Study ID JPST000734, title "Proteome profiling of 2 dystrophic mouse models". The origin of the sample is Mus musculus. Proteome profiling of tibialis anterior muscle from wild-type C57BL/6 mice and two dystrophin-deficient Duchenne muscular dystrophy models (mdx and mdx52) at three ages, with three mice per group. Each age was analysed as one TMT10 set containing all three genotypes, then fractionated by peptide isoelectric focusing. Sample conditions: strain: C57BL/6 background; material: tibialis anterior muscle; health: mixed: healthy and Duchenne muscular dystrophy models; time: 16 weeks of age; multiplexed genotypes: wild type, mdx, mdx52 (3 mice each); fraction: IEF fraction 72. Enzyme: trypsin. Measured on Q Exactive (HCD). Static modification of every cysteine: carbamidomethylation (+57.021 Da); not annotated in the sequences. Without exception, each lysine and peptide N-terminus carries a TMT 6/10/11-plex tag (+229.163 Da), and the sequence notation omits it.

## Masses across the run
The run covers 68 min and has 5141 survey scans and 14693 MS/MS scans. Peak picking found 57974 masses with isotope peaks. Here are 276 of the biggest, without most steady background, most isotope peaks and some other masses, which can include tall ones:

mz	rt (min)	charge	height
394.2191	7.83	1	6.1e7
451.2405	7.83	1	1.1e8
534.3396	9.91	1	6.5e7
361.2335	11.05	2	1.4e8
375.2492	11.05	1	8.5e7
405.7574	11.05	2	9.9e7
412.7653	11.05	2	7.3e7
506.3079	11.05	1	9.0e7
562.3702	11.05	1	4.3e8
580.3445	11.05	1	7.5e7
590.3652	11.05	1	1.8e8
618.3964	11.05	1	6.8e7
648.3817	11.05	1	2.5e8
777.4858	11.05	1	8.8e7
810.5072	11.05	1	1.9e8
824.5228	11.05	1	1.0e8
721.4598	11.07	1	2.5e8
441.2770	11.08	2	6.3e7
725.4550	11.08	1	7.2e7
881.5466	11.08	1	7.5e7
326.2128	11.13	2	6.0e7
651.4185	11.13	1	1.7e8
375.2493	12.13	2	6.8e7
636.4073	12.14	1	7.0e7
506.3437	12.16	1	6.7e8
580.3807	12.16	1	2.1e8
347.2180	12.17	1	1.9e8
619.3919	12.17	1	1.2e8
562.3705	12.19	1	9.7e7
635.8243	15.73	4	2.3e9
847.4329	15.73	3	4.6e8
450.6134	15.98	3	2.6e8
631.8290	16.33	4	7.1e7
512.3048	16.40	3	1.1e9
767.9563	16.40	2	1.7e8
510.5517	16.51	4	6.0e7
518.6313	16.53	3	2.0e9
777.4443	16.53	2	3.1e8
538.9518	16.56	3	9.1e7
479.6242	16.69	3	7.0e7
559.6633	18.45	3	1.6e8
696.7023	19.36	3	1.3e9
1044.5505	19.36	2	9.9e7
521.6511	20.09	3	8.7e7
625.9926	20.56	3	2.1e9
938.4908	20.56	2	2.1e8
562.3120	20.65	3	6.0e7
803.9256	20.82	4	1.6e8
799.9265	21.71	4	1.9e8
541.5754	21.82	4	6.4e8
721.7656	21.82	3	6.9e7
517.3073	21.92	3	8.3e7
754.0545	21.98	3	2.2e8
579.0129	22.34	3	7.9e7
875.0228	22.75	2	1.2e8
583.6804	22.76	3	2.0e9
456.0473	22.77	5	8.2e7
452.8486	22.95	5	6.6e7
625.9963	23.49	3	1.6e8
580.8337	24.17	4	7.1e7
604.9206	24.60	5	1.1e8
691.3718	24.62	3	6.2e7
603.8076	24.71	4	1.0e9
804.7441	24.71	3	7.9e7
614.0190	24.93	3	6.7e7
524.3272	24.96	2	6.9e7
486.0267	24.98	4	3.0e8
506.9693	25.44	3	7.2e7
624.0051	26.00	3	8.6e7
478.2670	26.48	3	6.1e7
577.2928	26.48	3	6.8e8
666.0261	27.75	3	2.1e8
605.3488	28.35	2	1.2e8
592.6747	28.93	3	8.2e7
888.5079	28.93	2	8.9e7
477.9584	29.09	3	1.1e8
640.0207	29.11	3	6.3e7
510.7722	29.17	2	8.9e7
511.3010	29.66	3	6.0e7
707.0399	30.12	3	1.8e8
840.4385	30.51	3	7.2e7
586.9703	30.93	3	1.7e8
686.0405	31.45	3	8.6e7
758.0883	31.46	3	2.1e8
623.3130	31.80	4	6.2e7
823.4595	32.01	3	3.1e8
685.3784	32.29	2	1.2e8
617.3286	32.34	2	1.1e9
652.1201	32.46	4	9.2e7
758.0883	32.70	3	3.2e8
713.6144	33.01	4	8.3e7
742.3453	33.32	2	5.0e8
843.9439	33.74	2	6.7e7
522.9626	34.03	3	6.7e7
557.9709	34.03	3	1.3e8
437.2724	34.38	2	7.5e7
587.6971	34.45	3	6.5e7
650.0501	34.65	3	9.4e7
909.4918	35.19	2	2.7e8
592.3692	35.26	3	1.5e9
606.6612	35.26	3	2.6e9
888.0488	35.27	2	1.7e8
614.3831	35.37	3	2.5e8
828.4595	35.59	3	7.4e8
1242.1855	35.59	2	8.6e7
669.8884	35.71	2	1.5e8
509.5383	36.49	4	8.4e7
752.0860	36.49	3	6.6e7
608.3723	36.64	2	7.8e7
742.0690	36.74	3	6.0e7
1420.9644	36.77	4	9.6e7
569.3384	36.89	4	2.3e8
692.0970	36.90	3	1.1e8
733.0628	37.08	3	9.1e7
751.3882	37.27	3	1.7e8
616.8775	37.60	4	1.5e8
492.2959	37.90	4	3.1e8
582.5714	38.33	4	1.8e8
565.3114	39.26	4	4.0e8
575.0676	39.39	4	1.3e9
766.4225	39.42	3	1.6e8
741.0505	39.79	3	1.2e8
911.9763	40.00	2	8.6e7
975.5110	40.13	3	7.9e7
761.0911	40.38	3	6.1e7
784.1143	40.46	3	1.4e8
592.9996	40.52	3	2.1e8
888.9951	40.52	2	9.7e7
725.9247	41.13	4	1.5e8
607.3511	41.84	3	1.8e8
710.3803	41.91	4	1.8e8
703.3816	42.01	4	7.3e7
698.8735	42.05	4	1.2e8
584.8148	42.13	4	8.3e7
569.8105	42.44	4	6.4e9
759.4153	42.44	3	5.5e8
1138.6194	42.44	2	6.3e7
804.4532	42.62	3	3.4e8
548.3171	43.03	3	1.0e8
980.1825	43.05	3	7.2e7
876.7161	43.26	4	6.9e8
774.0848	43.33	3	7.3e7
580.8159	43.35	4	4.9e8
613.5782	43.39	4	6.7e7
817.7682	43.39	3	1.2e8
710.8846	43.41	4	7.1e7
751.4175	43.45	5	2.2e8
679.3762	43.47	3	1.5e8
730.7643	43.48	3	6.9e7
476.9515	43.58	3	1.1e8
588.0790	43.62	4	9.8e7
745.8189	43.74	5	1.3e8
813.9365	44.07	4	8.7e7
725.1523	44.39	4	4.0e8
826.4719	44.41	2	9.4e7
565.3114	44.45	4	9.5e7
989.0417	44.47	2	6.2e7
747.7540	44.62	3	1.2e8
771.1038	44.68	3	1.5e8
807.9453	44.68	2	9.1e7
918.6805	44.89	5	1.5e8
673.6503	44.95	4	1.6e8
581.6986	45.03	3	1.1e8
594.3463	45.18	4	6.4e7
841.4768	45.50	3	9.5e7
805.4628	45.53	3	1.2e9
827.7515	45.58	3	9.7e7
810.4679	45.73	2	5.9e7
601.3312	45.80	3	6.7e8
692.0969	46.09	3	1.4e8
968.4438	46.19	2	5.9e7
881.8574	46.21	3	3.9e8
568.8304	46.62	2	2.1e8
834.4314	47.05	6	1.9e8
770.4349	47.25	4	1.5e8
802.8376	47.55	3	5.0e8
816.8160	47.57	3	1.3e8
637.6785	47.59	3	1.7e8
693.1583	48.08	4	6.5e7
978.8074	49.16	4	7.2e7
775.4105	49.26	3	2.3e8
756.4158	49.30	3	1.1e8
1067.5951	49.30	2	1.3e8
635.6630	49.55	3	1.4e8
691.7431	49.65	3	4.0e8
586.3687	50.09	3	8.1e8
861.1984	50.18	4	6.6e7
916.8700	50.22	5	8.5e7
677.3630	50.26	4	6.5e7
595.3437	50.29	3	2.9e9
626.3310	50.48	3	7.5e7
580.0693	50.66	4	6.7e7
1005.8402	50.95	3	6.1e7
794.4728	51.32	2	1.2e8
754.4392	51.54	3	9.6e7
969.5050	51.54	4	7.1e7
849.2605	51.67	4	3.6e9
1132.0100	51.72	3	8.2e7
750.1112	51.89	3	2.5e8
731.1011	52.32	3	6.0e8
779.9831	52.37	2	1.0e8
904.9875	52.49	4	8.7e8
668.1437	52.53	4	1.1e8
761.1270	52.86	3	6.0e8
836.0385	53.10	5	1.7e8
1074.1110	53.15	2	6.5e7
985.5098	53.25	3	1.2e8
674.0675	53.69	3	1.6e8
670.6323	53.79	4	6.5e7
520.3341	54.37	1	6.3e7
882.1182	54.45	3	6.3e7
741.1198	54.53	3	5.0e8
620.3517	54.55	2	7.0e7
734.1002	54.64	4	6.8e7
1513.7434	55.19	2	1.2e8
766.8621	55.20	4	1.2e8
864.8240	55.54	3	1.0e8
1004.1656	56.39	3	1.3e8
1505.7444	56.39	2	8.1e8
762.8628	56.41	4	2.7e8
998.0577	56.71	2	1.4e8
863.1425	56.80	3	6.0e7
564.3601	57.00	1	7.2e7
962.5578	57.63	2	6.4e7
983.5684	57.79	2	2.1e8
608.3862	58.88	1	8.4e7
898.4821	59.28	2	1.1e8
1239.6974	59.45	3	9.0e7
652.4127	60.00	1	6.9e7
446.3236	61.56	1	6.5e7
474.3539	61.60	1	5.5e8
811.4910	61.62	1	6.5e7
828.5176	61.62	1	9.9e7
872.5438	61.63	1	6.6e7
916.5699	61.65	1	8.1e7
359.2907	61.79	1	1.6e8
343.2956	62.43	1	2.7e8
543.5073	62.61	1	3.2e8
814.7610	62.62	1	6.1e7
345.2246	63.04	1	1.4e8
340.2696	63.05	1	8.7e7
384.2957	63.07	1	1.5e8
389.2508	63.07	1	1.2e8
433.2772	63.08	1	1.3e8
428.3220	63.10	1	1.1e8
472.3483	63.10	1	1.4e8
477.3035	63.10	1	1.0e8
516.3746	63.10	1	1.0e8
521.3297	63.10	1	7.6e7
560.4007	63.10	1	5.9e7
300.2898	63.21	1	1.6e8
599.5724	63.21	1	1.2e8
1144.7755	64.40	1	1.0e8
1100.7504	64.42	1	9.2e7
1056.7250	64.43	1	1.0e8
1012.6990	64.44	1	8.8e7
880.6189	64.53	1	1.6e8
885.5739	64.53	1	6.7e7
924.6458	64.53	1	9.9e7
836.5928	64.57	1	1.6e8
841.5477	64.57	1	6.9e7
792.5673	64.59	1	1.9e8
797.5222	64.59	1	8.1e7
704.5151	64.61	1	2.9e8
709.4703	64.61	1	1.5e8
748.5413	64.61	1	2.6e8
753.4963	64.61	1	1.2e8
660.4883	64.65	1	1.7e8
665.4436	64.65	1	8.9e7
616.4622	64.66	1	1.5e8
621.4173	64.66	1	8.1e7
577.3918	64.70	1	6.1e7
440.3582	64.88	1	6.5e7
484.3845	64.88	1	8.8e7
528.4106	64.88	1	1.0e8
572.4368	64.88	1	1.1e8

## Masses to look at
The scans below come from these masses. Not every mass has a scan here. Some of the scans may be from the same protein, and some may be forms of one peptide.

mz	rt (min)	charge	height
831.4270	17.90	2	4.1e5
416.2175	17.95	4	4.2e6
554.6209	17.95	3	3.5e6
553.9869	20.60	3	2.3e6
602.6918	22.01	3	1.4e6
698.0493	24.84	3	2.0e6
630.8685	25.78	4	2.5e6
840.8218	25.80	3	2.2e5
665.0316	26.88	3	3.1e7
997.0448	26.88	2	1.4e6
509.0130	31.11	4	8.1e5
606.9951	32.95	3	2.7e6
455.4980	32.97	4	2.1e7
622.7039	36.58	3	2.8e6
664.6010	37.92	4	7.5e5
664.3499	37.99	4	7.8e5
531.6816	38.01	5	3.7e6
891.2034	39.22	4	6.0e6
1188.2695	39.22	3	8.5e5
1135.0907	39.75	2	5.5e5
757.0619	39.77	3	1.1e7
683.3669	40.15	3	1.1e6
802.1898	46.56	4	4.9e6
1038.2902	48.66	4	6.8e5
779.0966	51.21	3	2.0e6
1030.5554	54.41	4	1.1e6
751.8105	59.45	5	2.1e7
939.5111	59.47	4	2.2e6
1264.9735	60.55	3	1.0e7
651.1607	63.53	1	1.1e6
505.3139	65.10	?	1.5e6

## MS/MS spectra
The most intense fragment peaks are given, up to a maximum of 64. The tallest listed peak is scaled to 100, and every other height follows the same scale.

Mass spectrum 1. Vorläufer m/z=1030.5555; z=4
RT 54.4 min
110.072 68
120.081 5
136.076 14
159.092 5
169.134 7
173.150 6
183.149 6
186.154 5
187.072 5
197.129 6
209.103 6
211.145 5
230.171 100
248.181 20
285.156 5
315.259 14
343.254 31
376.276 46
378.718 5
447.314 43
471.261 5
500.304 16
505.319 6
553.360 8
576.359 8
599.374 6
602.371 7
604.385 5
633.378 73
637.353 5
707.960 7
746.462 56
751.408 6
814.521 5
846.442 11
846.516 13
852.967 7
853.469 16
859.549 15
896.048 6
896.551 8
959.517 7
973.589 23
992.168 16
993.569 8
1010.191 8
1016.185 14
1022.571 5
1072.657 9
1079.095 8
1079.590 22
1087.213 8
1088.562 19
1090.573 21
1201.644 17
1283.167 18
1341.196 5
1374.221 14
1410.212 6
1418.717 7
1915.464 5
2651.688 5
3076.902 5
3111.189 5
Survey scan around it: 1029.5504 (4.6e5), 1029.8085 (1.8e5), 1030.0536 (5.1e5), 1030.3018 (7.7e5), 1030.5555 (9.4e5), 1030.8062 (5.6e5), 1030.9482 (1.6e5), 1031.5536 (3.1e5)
Peptide matches:
- VGNVCSLEIANIQKGDGGEYLCHAVNIIGEAK with an M+3 precursor	95%
Source protein: Isoform 3 of Titin (Ttn, A2ASS6-3) (or a close relative)
Peak identities: 376.276: y1, 447.314: y2, 576.359: y3, 633.378: y4, 746.462: y5, 859.549: y6, 973.589: y7, 1072.657: y8, 500.304: b3, 599.374: b4, 846.442: b6, 959.517: b7, 1088.562: b8, 1201.644: b9, 1079.095: b16²⁺, 1418.717: b22²⁺, 1410.212: b22-NH3²⁺, 187.072: internal GE, 209.103: internal HA, 285.156: internal AVN, 110.072: imm. H, 136.076: imm. Y, 230.171: tag ion, 1079.590: b16²⁺ M+1

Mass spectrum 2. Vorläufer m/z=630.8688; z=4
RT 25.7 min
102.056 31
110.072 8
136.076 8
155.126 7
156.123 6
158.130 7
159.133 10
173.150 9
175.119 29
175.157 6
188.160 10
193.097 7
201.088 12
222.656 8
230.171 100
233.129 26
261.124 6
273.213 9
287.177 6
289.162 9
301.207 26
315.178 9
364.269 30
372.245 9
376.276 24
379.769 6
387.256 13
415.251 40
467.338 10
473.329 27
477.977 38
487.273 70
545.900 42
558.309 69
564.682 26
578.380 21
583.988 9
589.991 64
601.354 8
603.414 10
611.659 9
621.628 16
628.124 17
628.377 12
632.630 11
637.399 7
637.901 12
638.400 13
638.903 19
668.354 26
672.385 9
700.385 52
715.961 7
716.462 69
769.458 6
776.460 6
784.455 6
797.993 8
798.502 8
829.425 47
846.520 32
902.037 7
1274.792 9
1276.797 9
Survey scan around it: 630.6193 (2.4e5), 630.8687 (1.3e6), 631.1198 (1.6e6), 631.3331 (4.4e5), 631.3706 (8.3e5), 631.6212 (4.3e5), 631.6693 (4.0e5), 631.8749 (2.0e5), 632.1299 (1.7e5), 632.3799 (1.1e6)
Peptide matches:
- AADAAAEPYPEDKKK	99%
Source protein: Calcium uptake protein 1, mitochondrial (Micu1, Q8VCX5)
Peak identities: 376.276: y1, 545.900: y3²⁺, 364.269: y3³⁺, 603.414: y4²⁺, 716.462: y6²⁺, 477.977: y6³⁺, 797.993: y7²⁺, 846.520: y8²⁺, 564.682: y8³⁺, 301.207: b1, 372.245: b2, 487.273: b3, 558.309: b4, 700.385: b6, 829.425: b7, 902.037: y9-H2O²⁺, 273.213: a1, 672.385: a6, 201.088: internal AE, 233.129: internal PY-CO, 261.124: internal PY, 102.056: imm. E, 136.076: imm. Y, 230.171: tag ion, 798.502: y7²⁺ M+1

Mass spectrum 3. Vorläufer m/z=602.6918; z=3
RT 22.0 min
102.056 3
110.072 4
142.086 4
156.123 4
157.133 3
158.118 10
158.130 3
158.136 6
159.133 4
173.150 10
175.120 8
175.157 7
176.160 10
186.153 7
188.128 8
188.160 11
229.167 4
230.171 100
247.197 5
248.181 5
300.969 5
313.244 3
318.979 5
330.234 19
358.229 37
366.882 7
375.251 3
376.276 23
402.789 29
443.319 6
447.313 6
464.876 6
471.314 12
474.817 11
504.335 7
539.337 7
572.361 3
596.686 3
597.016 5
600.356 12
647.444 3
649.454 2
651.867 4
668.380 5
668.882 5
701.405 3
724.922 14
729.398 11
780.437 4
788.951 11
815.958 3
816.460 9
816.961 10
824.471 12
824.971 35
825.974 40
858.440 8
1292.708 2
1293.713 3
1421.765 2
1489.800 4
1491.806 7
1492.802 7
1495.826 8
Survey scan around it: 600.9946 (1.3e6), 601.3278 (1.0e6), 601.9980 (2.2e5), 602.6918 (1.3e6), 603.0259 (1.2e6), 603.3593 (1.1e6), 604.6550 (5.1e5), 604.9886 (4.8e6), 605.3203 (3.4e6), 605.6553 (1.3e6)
Peptide matches:
- QELEESKQK	60%
- QLEEESKQK	15%
These differ by one swap of neighbours.
Peak identities (best match): 376.276: y1, 504.335: y2, 474.817: y4²⁺, 539.337: y5²⁺, 724.922: y8²⁺, 358.229: b1, 600.356: b3, 729.398: b4, 858.440: b5, 651.867: b7²⁺, 330.234: a1, 572.361: a3, 701.405: a4, 596.686: precursor-H2O³⁺, 597.016: precursor-NH3³⁺, 102.056: imm. E, 230.171: tag ion

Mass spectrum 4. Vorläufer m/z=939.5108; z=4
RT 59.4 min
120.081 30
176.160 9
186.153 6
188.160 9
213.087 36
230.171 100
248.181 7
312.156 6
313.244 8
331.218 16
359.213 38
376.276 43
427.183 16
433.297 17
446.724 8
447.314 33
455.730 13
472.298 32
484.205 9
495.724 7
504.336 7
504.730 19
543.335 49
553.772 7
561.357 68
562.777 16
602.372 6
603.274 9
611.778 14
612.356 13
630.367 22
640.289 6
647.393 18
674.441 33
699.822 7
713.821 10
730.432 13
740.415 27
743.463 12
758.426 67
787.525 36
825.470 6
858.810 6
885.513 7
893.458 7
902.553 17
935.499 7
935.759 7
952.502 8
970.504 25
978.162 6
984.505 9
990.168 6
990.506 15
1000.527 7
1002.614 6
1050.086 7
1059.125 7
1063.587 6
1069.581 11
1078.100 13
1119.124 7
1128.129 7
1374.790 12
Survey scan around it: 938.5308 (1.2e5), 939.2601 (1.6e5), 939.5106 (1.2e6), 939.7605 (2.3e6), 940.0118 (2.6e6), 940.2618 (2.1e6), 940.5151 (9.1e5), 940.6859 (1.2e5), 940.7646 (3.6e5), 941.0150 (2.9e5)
Peptide matches:
- ELASQPDVDGFLVGGASLKPEFVDIINAK with a calcium ion in place of two protons (+37.947 Da); the site is not settled	90%
Source protein: Triosephosphate isomerase (Tpi1, P17751)
Peak identities: 376.276: y1, 447.314: y2, 561.357: y3, 674.441: y4, 787.525: y5, 902.553: y6, 1078.100: y16²⁺, 359.213: b1, 472.298: b2, 543.335: b3, 630.367: b4, 758.426: b5, 970.504: b7, 1069.581: b8, 1119.124: y17-NH3²⁺, 612.356: b4-H2O, 740.415: b5-H2O, 952.502: b7-H2O, 331.218: a1, 602.372: a4, 730.432: a5, 213.087: internal PD, 312.156: internal PDV, 427.183: internal PDVD, 484.205: internal PDVDG, 120.081: imm. F, 230.171: tag ion

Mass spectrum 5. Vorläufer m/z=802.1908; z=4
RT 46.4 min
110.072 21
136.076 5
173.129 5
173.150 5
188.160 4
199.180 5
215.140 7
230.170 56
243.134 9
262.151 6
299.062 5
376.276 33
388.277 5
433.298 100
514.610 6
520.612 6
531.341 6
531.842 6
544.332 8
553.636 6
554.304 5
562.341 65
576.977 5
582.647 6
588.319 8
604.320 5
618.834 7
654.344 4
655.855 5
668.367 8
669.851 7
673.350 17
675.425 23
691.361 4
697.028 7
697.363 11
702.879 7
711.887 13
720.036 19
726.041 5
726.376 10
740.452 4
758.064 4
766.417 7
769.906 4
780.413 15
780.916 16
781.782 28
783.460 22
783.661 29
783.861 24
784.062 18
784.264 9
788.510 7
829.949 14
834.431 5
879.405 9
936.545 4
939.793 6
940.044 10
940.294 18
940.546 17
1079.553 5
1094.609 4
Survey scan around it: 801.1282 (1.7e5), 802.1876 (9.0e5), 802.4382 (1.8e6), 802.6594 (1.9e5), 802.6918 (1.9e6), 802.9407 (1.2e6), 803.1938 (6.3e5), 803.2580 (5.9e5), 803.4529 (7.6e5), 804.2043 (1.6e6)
Peptide matches:
- W[Trp->Kynurenin]NTEDKVSHVSTGGGASLELLEGK	85%
Source protein: Phosphoglycerate kinase 1 (Pgk1, P09411)
Peak identities: 376.276: y1, 433.298: y2, 562.341: y3, 675.425: y4, 788.510: y5, 879.405: b5, 618.834: b6²⁺, 668.367: b7²⁺, 711.887: b8²⁺, 780.413: b9²⁺, 520.612: b9³⁺, 829.949: b10²⁺, 553.636: b10³⁺, 582.647: b11³⁺, 654.344: b14³⁺, 673.350: b15³⁺, 697.028: b16³⁺, 726.041: b17³⁺, 544.332: y3-H2O, 702.879: b8-H2O²⁺, 1079.553: b17-H2O²⁺, 215.140: internal LE-CO, 243.134: internal LE, 110.072: imm. H, 230.170: tag ion, 697.363: b16³⁺ M+1, 726.376: b17³⁺ M+1, 780.916: b9²⁺ M+1

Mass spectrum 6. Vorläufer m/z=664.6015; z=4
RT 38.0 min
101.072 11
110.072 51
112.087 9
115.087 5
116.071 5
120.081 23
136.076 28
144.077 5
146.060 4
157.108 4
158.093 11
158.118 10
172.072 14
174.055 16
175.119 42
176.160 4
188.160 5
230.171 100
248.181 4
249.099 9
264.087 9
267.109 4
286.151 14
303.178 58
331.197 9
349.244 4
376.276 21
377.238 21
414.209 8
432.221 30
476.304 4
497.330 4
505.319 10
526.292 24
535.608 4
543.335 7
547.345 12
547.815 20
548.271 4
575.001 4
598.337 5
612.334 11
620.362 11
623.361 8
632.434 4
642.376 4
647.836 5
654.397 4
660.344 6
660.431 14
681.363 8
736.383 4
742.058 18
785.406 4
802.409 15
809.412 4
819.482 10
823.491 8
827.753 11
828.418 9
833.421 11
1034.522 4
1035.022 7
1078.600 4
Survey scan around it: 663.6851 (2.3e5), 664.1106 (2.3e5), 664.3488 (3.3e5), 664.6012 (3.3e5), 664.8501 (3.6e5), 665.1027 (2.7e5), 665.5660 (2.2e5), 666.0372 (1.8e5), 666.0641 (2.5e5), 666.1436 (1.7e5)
Peptide matches:
- FLGLYRDEHQDFKDEQR with an M+1 precursor	99%
Source protein: Small ribosomal subunit protein mS33 (Mrps33, Q9D2R8)
Peak identities: 175.119: y1, 303.178: y2, 432.221: y3, 526.292: y6²⁺, 647.836: y8²⁺, 377.238: b1, 547.345: b3, 660.431: b4, 823.491: b5, 547.815: b7²⁺, 612.334: b8²⁺, 802.409: b11²⁺, 157.108: y1-H2O, 158.093: y1-NH3, 286.151: y2-NH3, 414.209: y3-H2O, 736.383: b10-NH3²⁺, 349.244: a1, 632.434: a4, 249.099: internal EH-H2O, 267.109: internal EH, 620.362: internal DFK, 101.072: imm. Q, 110.072: imm. H, 112.087: imm. R-NH3, 120.081: imm. F, 136.076: imm. Y, 230.171: tag ion

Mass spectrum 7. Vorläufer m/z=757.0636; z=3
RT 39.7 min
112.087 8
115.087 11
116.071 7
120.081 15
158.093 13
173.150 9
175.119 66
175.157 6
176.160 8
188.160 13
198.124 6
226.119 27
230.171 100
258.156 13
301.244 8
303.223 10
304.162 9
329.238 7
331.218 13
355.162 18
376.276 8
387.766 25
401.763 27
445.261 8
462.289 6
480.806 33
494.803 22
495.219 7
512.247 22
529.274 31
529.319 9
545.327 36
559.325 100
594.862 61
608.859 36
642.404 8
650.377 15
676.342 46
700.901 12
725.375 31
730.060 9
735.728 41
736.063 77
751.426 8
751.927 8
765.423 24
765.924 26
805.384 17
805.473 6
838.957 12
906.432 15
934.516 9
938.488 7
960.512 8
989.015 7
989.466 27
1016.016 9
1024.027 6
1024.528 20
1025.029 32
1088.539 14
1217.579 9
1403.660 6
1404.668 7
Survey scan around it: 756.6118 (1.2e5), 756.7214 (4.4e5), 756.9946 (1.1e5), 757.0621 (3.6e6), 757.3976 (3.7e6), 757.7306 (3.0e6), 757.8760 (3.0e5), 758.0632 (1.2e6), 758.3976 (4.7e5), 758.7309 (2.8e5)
Peptide matches:
- TNKWEVM[Oxidation]TEFPQER	99%
Source protein: Kelch-like protein 41 (Klhl41, A2AUC9)
Peak identities: 175.119: y1, 304.162: y2, 529.274: y4, 676.342: y5, 805.384: y6, 906.432: y7, 331.218: b1, 445.261: b2, 401.763: b3²⁺, 494.803: b4²⁺, 559.325: b5²⁺, 608.859: b6²⁺, 158.093: y1-NH3, 512.247: y4-NH3, 989.466: y8-CH4SO, 1088.539: y9-CH4SO, 1217.579: y10-CH4SO, 1403.660: y11-CH4SO, 303.223: a1, 735.728: precursor-CH4SO³⁺, 355.162: internal PQE, 112.087: imm. R-NH3, 120.081: imm. F, 230.171: tag ion, 736.063: precursor-CH4SO³⁺ M+1, 1404.668: y11-CH4SO M+1

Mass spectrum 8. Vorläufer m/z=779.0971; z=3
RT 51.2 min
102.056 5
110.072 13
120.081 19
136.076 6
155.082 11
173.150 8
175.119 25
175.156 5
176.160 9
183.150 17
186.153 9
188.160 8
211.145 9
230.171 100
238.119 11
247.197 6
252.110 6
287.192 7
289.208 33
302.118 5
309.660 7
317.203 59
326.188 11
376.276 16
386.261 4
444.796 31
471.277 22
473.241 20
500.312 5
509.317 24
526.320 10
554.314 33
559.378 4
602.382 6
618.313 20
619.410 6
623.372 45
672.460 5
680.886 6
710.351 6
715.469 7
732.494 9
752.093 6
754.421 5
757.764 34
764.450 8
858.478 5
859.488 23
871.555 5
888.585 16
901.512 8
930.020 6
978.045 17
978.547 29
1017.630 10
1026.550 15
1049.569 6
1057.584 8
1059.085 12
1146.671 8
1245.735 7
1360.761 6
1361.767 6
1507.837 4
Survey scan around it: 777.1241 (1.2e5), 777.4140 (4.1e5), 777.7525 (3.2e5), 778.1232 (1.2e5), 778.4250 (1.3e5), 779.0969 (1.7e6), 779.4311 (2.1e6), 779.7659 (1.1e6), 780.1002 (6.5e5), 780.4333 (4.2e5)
Peptide matches:
- SPGM[Oxidation]PLFDVEEGVLSKR	99%
Source protein: Cardiomyopathy-associated protein 5 (Cmya5, Q70KF4)
Peak identities: 175.119: y1, 619.410: y3, 732.494: y4, 888.585: y6, 444.796: y6²⁺, 1017.630: y7, 509.317: y7²⁺, 1146.671: y8, 1245.735: y9, 623.372: y9²⁺, 1360.761: y10, 680.886: y10²⁺, 1507.837: y11, 754.421: y11²⁺, 859.488: y13²⁺, 317.203: b1, 471.277: b3, 618.313: b4, 602.382: y3-NH3, 715.469: y4-NH3, 871.555: y6-NH3, 500.312: y7-H2O²⁺, 554.314: b4-CH4SO, 764.450: b6-CH4SO, 1026.550: b8-CH4SO, 289.208: a1, 386.261: a2, 757.764: precursor-CH4SO³⁺, 155.082: internal PG, 183.150: internal PL-CO, 211.145: internal PL, 302.118: internal PGM[Oxidation], 473.241: internal PLFD, 102.056: imm. E, 120.081: imm. F, 230.171: tag ion, 1361.767: y10 M+1

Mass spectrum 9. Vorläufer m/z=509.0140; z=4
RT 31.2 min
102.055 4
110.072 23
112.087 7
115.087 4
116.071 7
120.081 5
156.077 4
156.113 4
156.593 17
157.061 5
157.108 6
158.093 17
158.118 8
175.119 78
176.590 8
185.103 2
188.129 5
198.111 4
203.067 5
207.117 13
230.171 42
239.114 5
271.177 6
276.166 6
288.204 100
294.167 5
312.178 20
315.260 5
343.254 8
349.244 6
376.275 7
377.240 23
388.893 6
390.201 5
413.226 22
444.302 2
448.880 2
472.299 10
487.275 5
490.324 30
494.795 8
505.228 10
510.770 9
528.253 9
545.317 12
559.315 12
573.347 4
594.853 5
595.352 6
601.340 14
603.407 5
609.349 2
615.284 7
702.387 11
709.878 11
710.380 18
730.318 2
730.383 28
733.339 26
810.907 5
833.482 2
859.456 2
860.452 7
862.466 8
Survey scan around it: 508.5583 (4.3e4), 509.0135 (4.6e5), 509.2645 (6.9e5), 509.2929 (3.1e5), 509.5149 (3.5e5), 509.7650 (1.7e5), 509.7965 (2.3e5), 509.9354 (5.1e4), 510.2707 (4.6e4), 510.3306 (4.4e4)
Peptide matches:
- FIINDREVSDSDTHR	99%
Source protein: Myomesin 2 (Myom2, Q14BI5)
Peak identities: 175.119: y1, 312.178: y2, 156.593: y2²⁺, 413.226: y3, 207.117: y3²⁺, 528.253: y4, 615.284: y5, 730.318: y6, 377.240: b1, 490.324: b2, 603.407: b3, 494.795: b6²⁺, 559.315: b7²⁺, 709.878: b10²⁺, 810.907: b12²⁺, 157.108: y1-H2O, 158.093: y1-NH3, 294.167: y2-H2O, 198.111: y3-H2O²⁺, 349.244: a1, 203.067: internal SD, 239.114: internal TH, 102.055: imm. E, 110.072: imm. H, 112.087: imm. R-NH3, 120.081: imm. F, 230.171: tag ion, 710.380: b10²⁺ M+1

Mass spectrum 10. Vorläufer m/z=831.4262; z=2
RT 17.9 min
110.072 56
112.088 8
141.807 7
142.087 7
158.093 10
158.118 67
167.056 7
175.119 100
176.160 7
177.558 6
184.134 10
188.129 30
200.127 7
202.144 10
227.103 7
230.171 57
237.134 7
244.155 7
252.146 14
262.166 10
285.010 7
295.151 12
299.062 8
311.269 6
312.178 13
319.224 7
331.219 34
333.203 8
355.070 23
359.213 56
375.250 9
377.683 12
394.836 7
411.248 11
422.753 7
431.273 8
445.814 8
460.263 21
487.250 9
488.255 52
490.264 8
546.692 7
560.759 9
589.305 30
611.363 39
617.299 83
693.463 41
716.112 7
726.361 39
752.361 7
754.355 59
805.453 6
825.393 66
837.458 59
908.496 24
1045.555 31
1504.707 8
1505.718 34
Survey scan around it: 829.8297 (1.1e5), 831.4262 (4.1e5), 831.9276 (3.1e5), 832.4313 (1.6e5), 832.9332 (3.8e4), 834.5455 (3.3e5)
Peptide matches:
- EEEHAPESIVHR	99%
Source protein: Cardiomyopathy-associated protein 5 (Cmya5, Q70KF4)
Peak identities: 175.119: y1, 312.178: y2, 411.248: y3, 611.363: y5, 837.458: y7, 908.496: y8, 1045.555: y9, 359.213: b1, 488.255: b2, 617.299: b3, 754.355: b4, 825.393: b5, 158.093: y1-NH3, 295.151: y2-NH3, 560.759: b8-H2O²⁺, 331.219: a1, 460.263: a2, 589.305: a3, 726.361: a4, 227.103: internal PE, 237.134: internal VH, 110.072: imm. H, 112.088: imm. R-NH3, 230.171: tag ion

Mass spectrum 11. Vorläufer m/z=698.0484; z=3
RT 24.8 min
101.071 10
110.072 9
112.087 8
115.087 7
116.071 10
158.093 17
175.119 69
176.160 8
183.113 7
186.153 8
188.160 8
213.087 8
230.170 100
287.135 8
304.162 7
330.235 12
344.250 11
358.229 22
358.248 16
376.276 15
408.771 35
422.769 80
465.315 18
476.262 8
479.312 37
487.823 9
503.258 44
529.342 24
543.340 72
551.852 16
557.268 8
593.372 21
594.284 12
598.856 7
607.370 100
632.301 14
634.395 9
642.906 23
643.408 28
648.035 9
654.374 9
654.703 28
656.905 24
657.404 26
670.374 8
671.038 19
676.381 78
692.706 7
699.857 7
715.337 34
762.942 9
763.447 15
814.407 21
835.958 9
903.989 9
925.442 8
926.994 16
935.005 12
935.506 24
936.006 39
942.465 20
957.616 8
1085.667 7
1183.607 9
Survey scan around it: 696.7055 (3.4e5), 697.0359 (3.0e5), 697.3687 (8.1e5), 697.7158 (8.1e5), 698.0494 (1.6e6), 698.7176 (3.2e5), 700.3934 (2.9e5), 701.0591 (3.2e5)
Peptide matches:
- QKELQQVM[Oxidation]EAQER with an M+1 precursor	99%
Source protein: Guanylate-binding protein 7 (Gbp7, Q91Z40)
Peak identities: 175.119: y1, 304.162: y2, 503.258: y4, 632.301: y5, 358.229: b1, 358.248: b2²⁺, 422.769: b3²⁺, 957.616: b4, 479.312: b4²⁺, 1085.667: b5, 543.340: b5²⁺, 607.370: b6²⁺, 656.905: b7²⁺, 158.093: y1-NH3, 287.135: y2-NH3, 715.337: y6-CH4SO, 814.407: y7-CH4SO, 942.465: y8-CH4SO, 1183.607: y10-CH4SO, 598.856: b6-NH3²⁺, 330.235: a1, 676.381: precursor-CH4SO³⁺, 101.071: imm. Q, 112.087: imm. R-NH3, 230.170: tag ion, 657.404: b7²⁺ M+1

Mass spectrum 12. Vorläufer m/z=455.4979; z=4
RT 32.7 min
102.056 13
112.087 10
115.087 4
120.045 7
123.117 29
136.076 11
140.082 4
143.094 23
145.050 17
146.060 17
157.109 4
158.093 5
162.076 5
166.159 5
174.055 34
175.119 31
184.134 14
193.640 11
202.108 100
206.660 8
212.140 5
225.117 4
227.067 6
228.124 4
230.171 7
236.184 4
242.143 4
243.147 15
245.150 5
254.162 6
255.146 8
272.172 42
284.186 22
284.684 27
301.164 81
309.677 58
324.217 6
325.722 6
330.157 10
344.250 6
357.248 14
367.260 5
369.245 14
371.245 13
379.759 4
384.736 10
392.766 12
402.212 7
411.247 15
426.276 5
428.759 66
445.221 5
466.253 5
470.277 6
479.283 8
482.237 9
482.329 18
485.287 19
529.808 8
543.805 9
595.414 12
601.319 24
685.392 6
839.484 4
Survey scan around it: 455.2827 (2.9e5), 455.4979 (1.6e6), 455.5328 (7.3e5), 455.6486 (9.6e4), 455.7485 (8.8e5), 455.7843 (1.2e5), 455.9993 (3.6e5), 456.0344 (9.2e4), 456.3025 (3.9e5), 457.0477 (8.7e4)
Peptide matches:
- RLIEDTEDW[Trp->Kynurenin]RPR	90%
Source protein: PDZ and LIM domain protein 5 (Pdlim5, Q8CI51)
Peak identities: 175.119: y1, 272.172: y2, 309.677: y4²⁺, 482.237: y7²⁺, 193.640: b1²⁺, 371.245: b4²⁺, 428.759: b5²⁺, 479.283: b6²⁺, 543.805: b7²⁺, 601.319: b8²⁺, 157.109: y1-H2O, 158.093: y1-NH3, 254.162: y2-H2O, 255.146: y2-NH3, 411.247: y3-NH3, 301.164: y4-NH3²⁺, 482.329: b2-NH3, 595.414: b3-NH3, 839.484: b5-NH3, 470.277: b6-H2O²⁺, 102.056: imm. E, 112.087: imm. R-NH3, 230.171: tag ion

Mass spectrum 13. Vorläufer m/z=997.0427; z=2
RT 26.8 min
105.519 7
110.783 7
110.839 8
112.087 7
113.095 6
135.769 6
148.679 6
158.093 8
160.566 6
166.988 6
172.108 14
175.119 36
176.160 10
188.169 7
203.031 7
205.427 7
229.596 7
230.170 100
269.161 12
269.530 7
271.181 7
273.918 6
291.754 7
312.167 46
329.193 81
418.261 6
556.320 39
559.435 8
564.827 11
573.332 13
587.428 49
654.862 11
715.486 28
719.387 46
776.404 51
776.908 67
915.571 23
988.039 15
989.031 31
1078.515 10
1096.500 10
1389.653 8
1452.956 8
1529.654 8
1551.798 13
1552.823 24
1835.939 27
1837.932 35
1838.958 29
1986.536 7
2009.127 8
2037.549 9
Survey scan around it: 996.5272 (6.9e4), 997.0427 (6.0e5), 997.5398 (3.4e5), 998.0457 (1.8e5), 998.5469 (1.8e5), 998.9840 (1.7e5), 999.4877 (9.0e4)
Peptide matches:
- KQAEETYENIPGR	99%
Source protein: Importin-5 (Ipo5, Q8BKC5)
Peak identities: 175.119: y1, 329.193: y3, 556.320: y5, 1078.515: y9, 587.428: b1, 715.486: b2, 915.571: b4, 573.332: b6²⁺, 654.862: b7²⁺, 719.387: b8²⁺, 1551.798: b9, 776.404: b9²⁺, 158.093: y1-NH3, 312.167: y3-NH3, 559.435: a1, 988.039: precursor-H2O²⁺, 112.087: imm. R-NH3, 230.170: tag ion, 776.908: b9²⁺ M+1

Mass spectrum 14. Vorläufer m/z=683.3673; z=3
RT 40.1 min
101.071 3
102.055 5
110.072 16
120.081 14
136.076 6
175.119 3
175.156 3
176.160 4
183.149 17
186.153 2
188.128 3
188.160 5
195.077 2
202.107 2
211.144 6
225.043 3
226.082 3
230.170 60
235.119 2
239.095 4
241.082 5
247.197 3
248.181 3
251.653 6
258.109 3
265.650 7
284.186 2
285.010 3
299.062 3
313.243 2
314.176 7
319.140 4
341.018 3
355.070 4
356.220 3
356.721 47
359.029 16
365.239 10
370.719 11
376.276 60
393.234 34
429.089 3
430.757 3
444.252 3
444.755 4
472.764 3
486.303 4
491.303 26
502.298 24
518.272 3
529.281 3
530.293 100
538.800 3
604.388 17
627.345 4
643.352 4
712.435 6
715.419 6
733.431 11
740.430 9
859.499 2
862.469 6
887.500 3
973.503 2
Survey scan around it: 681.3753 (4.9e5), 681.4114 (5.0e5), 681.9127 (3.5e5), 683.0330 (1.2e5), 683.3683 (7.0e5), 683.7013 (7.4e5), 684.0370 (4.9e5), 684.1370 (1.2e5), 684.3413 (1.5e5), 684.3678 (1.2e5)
Peptide matches:
- YHPLFGNQEELDK	99%
Source protein: Arf-GAP with Rho-GAP domain, ANK repeat and PH domain-containing protein 1 (Arap1, Q4LDD4)
Peak identities: 376.276: y1, 491.303: y2, 604.388: y3, 733.431: y4, 862.469: y5, 393.234: b1, 530.293: b2, 265.650: b2²⁺, 627.345: b3, 314.176: b3²⁺, 740.430: b4, 370.719: b4²⁺, 887.500: b5, 444.252: b5²⁺, 472.764: b6²⁺, 715.419: y4-H2O, 973.503: y6-NH3, 365.239: a1, 502.298: a2, 712.435: a4, 859.499: a5, 183.149: internal PL-CO, 211.144: internal PL, 235.119: internal HP, 258.109: internal QE, 319.140: internal FGN, 529.281: internal PLFGN, 101.071: imm. Q, 102.055: imm. E, 110.072: imm. H, 120.081: imm. F, 136.076: imm. Y, 230.170: tag ion

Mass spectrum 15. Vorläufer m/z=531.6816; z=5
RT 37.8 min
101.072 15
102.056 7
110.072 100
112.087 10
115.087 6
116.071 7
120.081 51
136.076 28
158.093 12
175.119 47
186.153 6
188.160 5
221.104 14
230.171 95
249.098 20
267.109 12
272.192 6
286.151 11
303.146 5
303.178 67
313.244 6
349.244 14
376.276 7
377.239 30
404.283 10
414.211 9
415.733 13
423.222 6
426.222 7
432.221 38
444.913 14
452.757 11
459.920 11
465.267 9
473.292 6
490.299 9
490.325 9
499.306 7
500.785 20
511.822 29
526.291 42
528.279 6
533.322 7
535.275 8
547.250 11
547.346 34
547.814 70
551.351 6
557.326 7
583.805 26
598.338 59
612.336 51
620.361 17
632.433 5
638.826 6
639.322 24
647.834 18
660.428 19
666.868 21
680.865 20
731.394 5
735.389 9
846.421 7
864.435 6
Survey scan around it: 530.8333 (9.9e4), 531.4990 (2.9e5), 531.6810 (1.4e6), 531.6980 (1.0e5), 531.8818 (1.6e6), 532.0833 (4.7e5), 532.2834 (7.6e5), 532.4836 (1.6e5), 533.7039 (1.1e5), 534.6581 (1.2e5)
Peptide matches:
- FLGLYRDEHQDFKDEQR	99%
Source protein: Small ribosomal subunit protein mS33 (Mrps33, Q9D2R8)
Peak identities: 175.119: y1, 303.178: y2, 432.221: y3, 547.250: y4, 452.757: y5²⁺, 526.291: y6²⁺, 583.805: y7²⁺, 647.834: y8²⁺, 377.239: b1, 490.325: b2, 547.346: b3, 660.428: b4, 490.299: b6²⁺, 547.814: b7²⁺, 612.336: b8²⁺, 680.865: b9²⁺, 535.275: b11³⁺, 158.093: y1-NH3, 286.151: y2-NH3, 414.211: y3-H2O, 638.826: y8-H2O²⁺, 639.322: y8-NH3²⁺, 349.244: a1, 632.433: a4, 528.279: precursor-NH3⁵⁺, 249.098: internal EH-H2O, 267.109: internal EH, 473.292: internal KD, 620.361: internal DFK, 735.389: internal DFKD, 101.072: imm. Q, 102.056: imm. E, 110.072: imm. H, 112.087: imm. R-NH3, 120.081: imm. F, 136.076: imm. Y, 230.171: tag ion

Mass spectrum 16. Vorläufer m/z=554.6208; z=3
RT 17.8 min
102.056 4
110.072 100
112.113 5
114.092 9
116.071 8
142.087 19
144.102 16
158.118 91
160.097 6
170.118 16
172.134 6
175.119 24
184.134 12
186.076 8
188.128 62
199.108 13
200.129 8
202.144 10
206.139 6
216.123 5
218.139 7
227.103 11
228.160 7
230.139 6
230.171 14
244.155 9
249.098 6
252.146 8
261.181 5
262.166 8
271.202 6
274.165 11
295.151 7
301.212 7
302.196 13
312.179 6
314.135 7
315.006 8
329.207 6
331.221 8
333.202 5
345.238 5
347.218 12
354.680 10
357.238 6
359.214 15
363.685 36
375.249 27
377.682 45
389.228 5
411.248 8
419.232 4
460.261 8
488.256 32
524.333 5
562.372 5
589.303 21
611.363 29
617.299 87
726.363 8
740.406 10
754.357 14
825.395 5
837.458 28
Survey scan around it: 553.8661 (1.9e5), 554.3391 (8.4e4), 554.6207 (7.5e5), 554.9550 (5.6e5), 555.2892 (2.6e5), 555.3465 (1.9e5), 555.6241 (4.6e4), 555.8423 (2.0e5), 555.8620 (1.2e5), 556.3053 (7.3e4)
The same neutral mass as scan 10, in a different charge state and at about the same time. Recurring here: that scan's b3, b4, b5, y1, y2, y3, y5 and y7.
Peptide matches:
- EEEHAPESIVHR	99%
Source protein: Cardiomyopathy-associated protein 5 (Cmya5, Q70KF4)
Peak identities: 175.119: y1, 312.179: y2, 411.248: y3, 524.333: y4, 611.363: y5, 740.406: y6, 837.458: y7, 419.232: y7²⁺, 359.214: b1, 488.256: b2, 617.299: b3, 754.357: b4, 377.682: b4²⁺, 825.395: b5, 295.151: y2-NH3, 331.221: a1, 460.261: a2, 589.303: a3, 726.363: a4, 199.108: internal PE-CO, 227.103: internal PE, 314.135: internal PES, 102.056: imm. E, 110.072: imm. H, 230.171: tag ion

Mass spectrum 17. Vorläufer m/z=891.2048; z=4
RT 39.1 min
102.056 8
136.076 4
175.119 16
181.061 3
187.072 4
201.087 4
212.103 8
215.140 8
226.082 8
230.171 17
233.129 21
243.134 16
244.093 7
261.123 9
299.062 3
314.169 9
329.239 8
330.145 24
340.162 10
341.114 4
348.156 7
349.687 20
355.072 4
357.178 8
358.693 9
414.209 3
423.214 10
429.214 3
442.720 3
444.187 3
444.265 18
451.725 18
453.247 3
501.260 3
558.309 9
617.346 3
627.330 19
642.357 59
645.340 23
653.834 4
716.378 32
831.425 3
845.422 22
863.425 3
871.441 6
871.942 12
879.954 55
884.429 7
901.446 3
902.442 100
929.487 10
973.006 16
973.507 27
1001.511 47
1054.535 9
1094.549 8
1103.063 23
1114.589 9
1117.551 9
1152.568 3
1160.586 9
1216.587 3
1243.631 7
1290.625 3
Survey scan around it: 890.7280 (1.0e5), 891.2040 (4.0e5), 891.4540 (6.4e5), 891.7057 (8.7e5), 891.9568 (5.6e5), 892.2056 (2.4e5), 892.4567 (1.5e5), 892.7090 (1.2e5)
Peptide matches:
- VDNSAEGVIENPYSVPNQIHQNREPPSSVR	99%
Source protein: Isoform 3 of Titin (Ttn, A2ASS6-3)
Peak identities: 175.119: y1, 642.357: y6, 653.834: y11²⁺, 831.425: y14²⁺, 879.954: y15²⁺, 929.487: y16²⁺, 973.006: y17²⁺, 1054.535: y18²⁺, 1103.063: y19²⁺, 329.239: b1, 444.265: b2, 558.309: b3, 645.340: b4, 716.378: b5, 845.422: b6, 902.442: b7, 1001.511: b8, 1114.589: b9, 1243.631: b10, 1152.568: y10-NH3, 871.441: y15-NH3²⁺, 1094.549: y19-NH3²⁺, 627.330: b4-H2O, 884.429: b7-H2O, 617.346: a4, 187.072: internal EG, 201.087: internal AE, 212.103: internal NP, 215.140: internal IE-CO, 226.082: internal EN-H2O, 233.129: internal PY-CO, 243.134: internal IE, 244.093: internal EN, 261.123: internal PY, 330.145: internal PYS-H2O, 340.162: internal PNQ, 348.156: internal PYS, 357.178: internal IEN, 453.247: internal PNQI, 102.056: imm. E, 136.076: imm. Y, 230.171: tag ion, 871.942: y15-NH3²⁺ M+1, 973.507: y17²⁺ M+1

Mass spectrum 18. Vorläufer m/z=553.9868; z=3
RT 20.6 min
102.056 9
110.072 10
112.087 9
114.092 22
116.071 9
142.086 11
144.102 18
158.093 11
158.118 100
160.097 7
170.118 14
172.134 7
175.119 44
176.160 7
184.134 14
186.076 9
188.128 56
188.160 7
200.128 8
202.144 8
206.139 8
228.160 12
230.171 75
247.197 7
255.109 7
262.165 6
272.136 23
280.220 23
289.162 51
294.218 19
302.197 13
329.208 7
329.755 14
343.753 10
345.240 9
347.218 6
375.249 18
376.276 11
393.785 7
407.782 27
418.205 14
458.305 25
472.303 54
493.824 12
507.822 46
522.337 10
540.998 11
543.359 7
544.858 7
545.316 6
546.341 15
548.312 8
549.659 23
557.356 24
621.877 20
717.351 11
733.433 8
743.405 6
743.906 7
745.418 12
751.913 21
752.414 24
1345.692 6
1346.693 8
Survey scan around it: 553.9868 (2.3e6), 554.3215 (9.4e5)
Peptide matches:
- KVQEAVEENR	99%
Source protein: Glycerol kinase (Gk, Q64516)
Peak identities: 175.119: y1, 289.162: y2, 418.205: y3, 717.351: y6, 294.218: b1²⁺, 343.753: b2²⁺, 407.782: b3²⁺, 472.303: b4²⁺, 507.822: b5²⁺, 557.356: b6²⁺, 621.877: b7²⁺, 158.093: y1-NH3, 272.136: y2-NH3, 548.312: precursor-NH3³⁺, 102.056: imm. E, 112.087: imm. R-NH3, 230.171: tag ion

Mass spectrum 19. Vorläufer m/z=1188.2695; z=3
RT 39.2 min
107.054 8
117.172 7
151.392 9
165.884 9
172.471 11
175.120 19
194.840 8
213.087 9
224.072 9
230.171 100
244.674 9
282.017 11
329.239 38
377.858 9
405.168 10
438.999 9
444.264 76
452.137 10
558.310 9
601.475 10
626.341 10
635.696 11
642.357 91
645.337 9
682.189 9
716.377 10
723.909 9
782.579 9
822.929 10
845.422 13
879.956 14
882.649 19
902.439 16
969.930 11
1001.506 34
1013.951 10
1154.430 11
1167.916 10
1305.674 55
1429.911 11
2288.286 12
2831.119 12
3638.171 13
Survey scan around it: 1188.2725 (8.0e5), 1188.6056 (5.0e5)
Peptide matches:
- VDNSAEGVIENPYSVPNQIHQNREPPSSVR with an M+1 precursor	90%
Source protein: Isoform 3 of Titin (Ttn, A2ASS6-3)
Peak identities: 175.120: y1, 642.357: y6, 879.956: y15²⁺, 329.239: b1, 444.264: b2, 558.310: b3, 645.337: b4, 716.377: b5, 845.422: b6, 902.439: b7, 1001.506: b8, 822.929: y14-NH3²⁺, 230.171: tag ion

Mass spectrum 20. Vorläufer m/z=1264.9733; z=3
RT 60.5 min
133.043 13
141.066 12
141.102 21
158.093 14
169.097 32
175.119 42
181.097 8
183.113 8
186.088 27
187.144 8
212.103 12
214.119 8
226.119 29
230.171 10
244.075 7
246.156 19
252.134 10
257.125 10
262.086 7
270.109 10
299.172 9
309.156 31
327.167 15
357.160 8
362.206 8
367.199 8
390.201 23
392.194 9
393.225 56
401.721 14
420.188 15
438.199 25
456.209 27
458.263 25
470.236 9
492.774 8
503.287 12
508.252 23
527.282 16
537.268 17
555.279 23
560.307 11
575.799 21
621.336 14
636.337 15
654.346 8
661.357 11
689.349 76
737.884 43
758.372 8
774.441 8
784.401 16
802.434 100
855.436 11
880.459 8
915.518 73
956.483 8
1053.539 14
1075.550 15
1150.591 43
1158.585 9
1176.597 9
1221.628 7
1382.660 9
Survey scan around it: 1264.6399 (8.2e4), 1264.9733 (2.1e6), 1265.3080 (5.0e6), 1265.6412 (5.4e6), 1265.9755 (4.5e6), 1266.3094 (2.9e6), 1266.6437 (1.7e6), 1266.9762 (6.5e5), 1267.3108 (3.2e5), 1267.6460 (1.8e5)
Peptide matches:
- CLGELICTLNAANVPAGTEVVCAPPTAYIDFAR	99%
Source protein: Triosephosphate isomerase (Tpi1, P17751)
Peak identities: 175.119: y1, 246.156: y2, 393.225: y3, 508.252: y4, 621.336: y5, 784.401: y6, 855.436: y7, 956.483: y8, 1053.539: y9, 1150.591: y10, 575.799: y10²⁺, 1221.628: y11, 390.201: b1, 503.287: b2, 560.307: b3, 689.349: b4, 802.434: b5, 915.518: b6, 1075.550: b7, 1176.597: b8, 158.093: y1-NH3, 470.236: y8-NH3²⁺, 1158.585: b8-H2O, 362.206: a1, 661.357: a4, 774.441: a5, 141.102: internal PA-CO, 169.097: internal PA, 186.088: internal NA, 214.119: internal NV, 226.119: internal PAG, 244.075: internal CT-H2O, 257.125: internal NAA, 262.086: internal CT, 299.172: internal LNA, 327.167: internal PAGT, 367.199: internal APPT, 456.209: internal PAGTE, 555.279: internal PAGTEV, 133.043: imm. C(cam), 230.171: tag ion

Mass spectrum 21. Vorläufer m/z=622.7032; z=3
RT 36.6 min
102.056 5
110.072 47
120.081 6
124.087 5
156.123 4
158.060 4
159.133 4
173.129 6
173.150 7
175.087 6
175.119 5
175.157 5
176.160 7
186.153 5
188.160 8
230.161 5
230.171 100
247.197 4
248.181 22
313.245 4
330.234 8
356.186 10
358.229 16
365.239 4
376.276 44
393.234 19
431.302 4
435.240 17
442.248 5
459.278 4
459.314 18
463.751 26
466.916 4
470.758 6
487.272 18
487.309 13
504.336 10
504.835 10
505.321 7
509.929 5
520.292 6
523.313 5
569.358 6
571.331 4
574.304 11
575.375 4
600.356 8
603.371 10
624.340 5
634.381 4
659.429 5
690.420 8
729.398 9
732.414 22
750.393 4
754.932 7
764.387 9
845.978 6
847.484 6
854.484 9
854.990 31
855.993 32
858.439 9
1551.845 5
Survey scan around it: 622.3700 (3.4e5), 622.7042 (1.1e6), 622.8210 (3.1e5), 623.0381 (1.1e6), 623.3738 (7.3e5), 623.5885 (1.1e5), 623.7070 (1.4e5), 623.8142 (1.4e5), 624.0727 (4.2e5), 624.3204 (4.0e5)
Peptide matches:
- QELEEFKQK	99%
Source protein: Protein PET100 homolog, mitochondrial (Pet100, P0DJE0)
Peak identities: 376.276: y1, 504.336: y2, 431.302: y3²⁺, 504.835: y4²⁺, 569.358: y5²⁺, 690.420: y7²⁺, 358.229: b1, 487.272: b2, 600.356: b3, 729.398: b4, 858.439: b5, 487.309: y2-NH3, 330.234: a1, 459.278: a2, 634.381: internal EFK, 102.056: imm. E, 120.081: imm. F, 230.171: tag ion

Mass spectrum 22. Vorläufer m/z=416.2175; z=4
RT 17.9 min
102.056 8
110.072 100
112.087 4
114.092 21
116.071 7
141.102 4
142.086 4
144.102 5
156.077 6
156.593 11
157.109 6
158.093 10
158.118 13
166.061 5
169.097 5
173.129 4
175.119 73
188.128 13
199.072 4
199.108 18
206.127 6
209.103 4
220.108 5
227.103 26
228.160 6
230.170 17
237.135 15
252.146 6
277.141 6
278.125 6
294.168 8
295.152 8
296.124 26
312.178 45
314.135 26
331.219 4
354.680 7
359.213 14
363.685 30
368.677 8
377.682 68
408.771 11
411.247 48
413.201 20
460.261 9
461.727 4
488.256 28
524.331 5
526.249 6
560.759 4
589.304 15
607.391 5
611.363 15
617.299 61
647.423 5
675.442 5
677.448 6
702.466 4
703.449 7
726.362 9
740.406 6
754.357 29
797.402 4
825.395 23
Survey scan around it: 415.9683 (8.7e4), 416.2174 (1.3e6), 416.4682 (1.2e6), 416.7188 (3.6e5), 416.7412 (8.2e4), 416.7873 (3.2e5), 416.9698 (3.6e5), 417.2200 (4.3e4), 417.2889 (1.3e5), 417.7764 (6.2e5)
Same neutral mass as scan 16, at another charge and at about the same time. The peaks in common include that scan's b4²⁺, b5, y1, y2, y3, y4, y5 and y6.
Peptide matches:
- EEEHAPESIVHR	99%
Source protein: Cardiomyopathy-associated protein 5 (Cmya5, Q70KF4)
Peak identities: 175.119: y1, 312.178: y2, 156.593: y2²⁺, 411.247: y3, 206.127: y3²⁺, 524.331: y4, 611.363: y5, 740.406: y6, 359.213: b1, 488.256: b2, 617.299: b3, 754.357: b4, 377.682: b4²⁺, 825.395: b5, 413.201: b5²⁺, 461.727: b6²⁺, 526.249: b7²⁺, 157.109: y1-H2O, 158.093: y1-NH3, 294.168: y2-H2O, 295.152: y2-NH3, 368.677: b4-H2O²⁺, 560.759: b8-H2O²⁺, 331.219: a1, 460.261: a2, 589.304: a3, 726.362: a4, 797.402: a5, 141.102: internal AP-CO, 169.097: internal AP, 199.108: internal PE-CO, 209.103: internal HA, 227.103: internal PE, 237.135: internal VH, 296.124: internal PES-H2O, 314.135: internal PES, 102.056: imm. E, 110.072: imm. H, 112.087: imm. R-NH3, 230.170: tag ion

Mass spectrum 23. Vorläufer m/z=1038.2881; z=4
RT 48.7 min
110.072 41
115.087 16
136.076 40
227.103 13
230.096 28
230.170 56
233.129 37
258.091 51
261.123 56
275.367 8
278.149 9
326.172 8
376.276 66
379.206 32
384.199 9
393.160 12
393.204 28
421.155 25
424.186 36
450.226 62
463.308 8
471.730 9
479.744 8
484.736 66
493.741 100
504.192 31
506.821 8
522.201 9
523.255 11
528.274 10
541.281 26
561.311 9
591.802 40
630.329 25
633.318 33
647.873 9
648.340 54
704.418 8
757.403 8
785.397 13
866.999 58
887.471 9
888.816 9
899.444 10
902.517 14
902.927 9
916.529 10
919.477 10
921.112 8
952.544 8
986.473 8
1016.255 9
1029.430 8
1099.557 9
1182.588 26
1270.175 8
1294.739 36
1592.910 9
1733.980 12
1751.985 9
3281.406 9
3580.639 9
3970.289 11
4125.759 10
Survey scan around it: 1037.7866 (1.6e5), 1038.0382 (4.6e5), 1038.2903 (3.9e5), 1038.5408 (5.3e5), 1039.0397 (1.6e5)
Peptide matches:
- ETTSHNSLTTPCYTPYYVAPEVLGPEKYDK with an M+2 precursor	90%
Source protein: MAP kinase-activated protein kinase 2 (Mapkapk2, P49138)
Peak identities: 376.276: y1, 1294.739: y7, 647.873: y7²⁺, 704.418: y8²⁺, 866.999: y11²⁺, 902.517: y12²⁺, 561.311: b3, 648.340: b4, 785.397: b5, 393.204: b5²⁺, 899.444: b6, 450.226: b6²⁺, 986.473: b7, 493.741: b7²⁺, 1099.557: b8, 630.329: b4-H2O, 384.199: b5-H2O²⁺, 484.736: b7-H2O²⁺, 541.281: b8-H2O²⁺, 1182.588: b9-H2O, 591.802: b9-H2O²⁺, 902.927: b14-H2O²⁺, 757.403: a5, 227.103: internal PE, 230.096: internal PC-CO, 233.129: internal PY-CO, 258.091: internal PC, 261.123: internal PY, 326.172: internal PEV, 421.155: internal PCY, 424.186: internal PYY, 522.201: internal TPCY, 523.255: internal PYYV, 110.072: imm. H, 136.076: imm. Y, 230.170: tag ion

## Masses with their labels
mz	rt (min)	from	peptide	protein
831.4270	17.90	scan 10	EEEHAPESIVHR	Cmya5
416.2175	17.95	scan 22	EEEHAPESIVHR	Cmya5
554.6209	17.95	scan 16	EEEHAPESIVHR	Cmya5
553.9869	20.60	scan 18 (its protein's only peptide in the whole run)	KVQEAVEENR	Gk (rests on one peptide)
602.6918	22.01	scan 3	QELEESKQK (uncertain)	-
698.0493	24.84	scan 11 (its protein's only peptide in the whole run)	QKELQQVM[Oxidation]EAQER with an M+1 precursor	Gbp7 (rests on one peptide)
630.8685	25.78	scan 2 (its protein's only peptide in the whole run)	AADAAAEPYPEDKKK	Micu1 (rests on one peptide)
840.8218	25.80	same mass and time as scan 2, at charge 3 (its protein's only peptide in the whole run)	AADAAAEPYPEDKKK	Micu1 (rests on one peptide)
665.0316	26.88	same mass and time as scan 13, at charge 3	KQAEETYENIPGR	Ipo5
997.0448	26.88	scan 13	KQAEETYENIPGR	Ipo5
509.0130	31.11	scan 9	FIINDREVSDSDTHR	Myom2
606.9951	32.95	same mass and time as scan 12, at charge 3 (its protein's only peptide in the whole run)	RLIEDTEDW[Trp->Kynurenin]RPR	Pdlim5 (rests on one peptide)
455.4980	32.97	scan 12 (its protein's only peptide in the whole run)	RLIEDTEDW[Trp->Kynurenin]RPR	Pdlim5 (rests on one peptide)
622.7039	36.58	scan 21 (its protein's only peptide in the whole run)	QELEEFKQK	Pet100 (rests on one peptide)
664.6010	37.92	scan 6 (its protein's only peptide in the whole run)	FLGLYRDEHQDFKDEQR with an M+1 precursor	Mrps33 (rests on one peptide)
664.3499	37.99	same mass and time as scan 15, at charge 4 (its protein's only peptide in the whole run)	FLGLYRDEHQDFKDEQR	Mrps33 (rests on one peptide)
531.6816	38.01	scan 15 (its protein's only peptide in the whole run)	FLGLYRDEHQDFKDEQR	Mrps33 (rests on one peptide)
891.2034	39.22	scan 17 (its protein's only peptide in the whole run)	VDNSAEGVIENPYSVPNQIHQNREPPSSVR	Ttn (rests on one peptide)
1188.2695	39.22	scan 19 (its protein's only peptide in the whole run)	VDNSAEGVIENPYSVPNQIHQNREPPSSVR with an M+1 precursor	Ttn (rests on one peptide)
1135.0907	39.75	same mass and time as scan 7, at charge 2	TNKWEVM[Oxidation]TEFPQER	Klhl41
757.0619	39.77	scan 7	TNKWEVM[Oxidation]TEFPQER	Klhl41
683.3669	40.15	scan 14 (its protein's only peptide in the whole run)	YHPLFGNQEELDK	Arap1 (rests on one peptide)
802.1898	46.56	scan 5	W[Trp->Kynurenin]NTEDKVSHVSTGGGASLELLEGK	Pgk1
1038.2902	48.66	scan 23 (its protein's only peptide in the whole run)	ETTSHNSLTTPCYTPYYVAPEVLGPEKYDK with an M+2 precursor	Mapkapk2 (rests on one peptide)
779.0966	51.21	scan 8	SPGM[Oxidation]PLFDVEEGVLSKR	Cmya5
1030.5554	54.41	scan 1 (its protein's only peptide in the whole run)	VGNVCSLEIANIQKGDGGEYLCHAVNIIGEAK with an M+3 precursor	Ttn (or a close relative) (rests on one peptide)
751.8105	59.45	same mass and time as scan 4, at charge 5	ELASQPDVDGFLVGGASLKPEFVDIINAK + a calcium ion in place of two protons (+37.947 Da) (site open)	Tpi1
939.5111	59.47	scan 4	ELASQPDVDGFLVGGASLKPEFVDIINAK with a calcium ion in place of two protons (+37.947 Da) (unlocalised)	Tpi1
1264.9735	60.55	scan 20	CLGELICTLNAANVPAGTEVVCAPPTAYIDFAR	Tpi1
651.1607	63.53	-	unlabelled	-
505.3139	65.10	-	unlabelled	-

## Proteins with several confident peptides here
- Scans 1, 17 and 19: 2 peptides of Isoform 3 of Titin (Ttn, A2ASS6-3). These scans cover residues 3722-3751 and 5138-5169 of its 5508 residues. 1 of the peptides could also come from a close relative.
- Scans 4 and 20: 2 peptides of Triosephosphate isomerase (Tpi1, P17751). These scans cover residues 21-53 and 220-248 of its 249 residues.
- Scans 8, 10, 16 and 22: 2 peptides of Cardiomyopathy-associated protein 5 (Cmya5, Q70KF4). These scans cover residues 521-532 and 2830-2846 of its 3739 residues.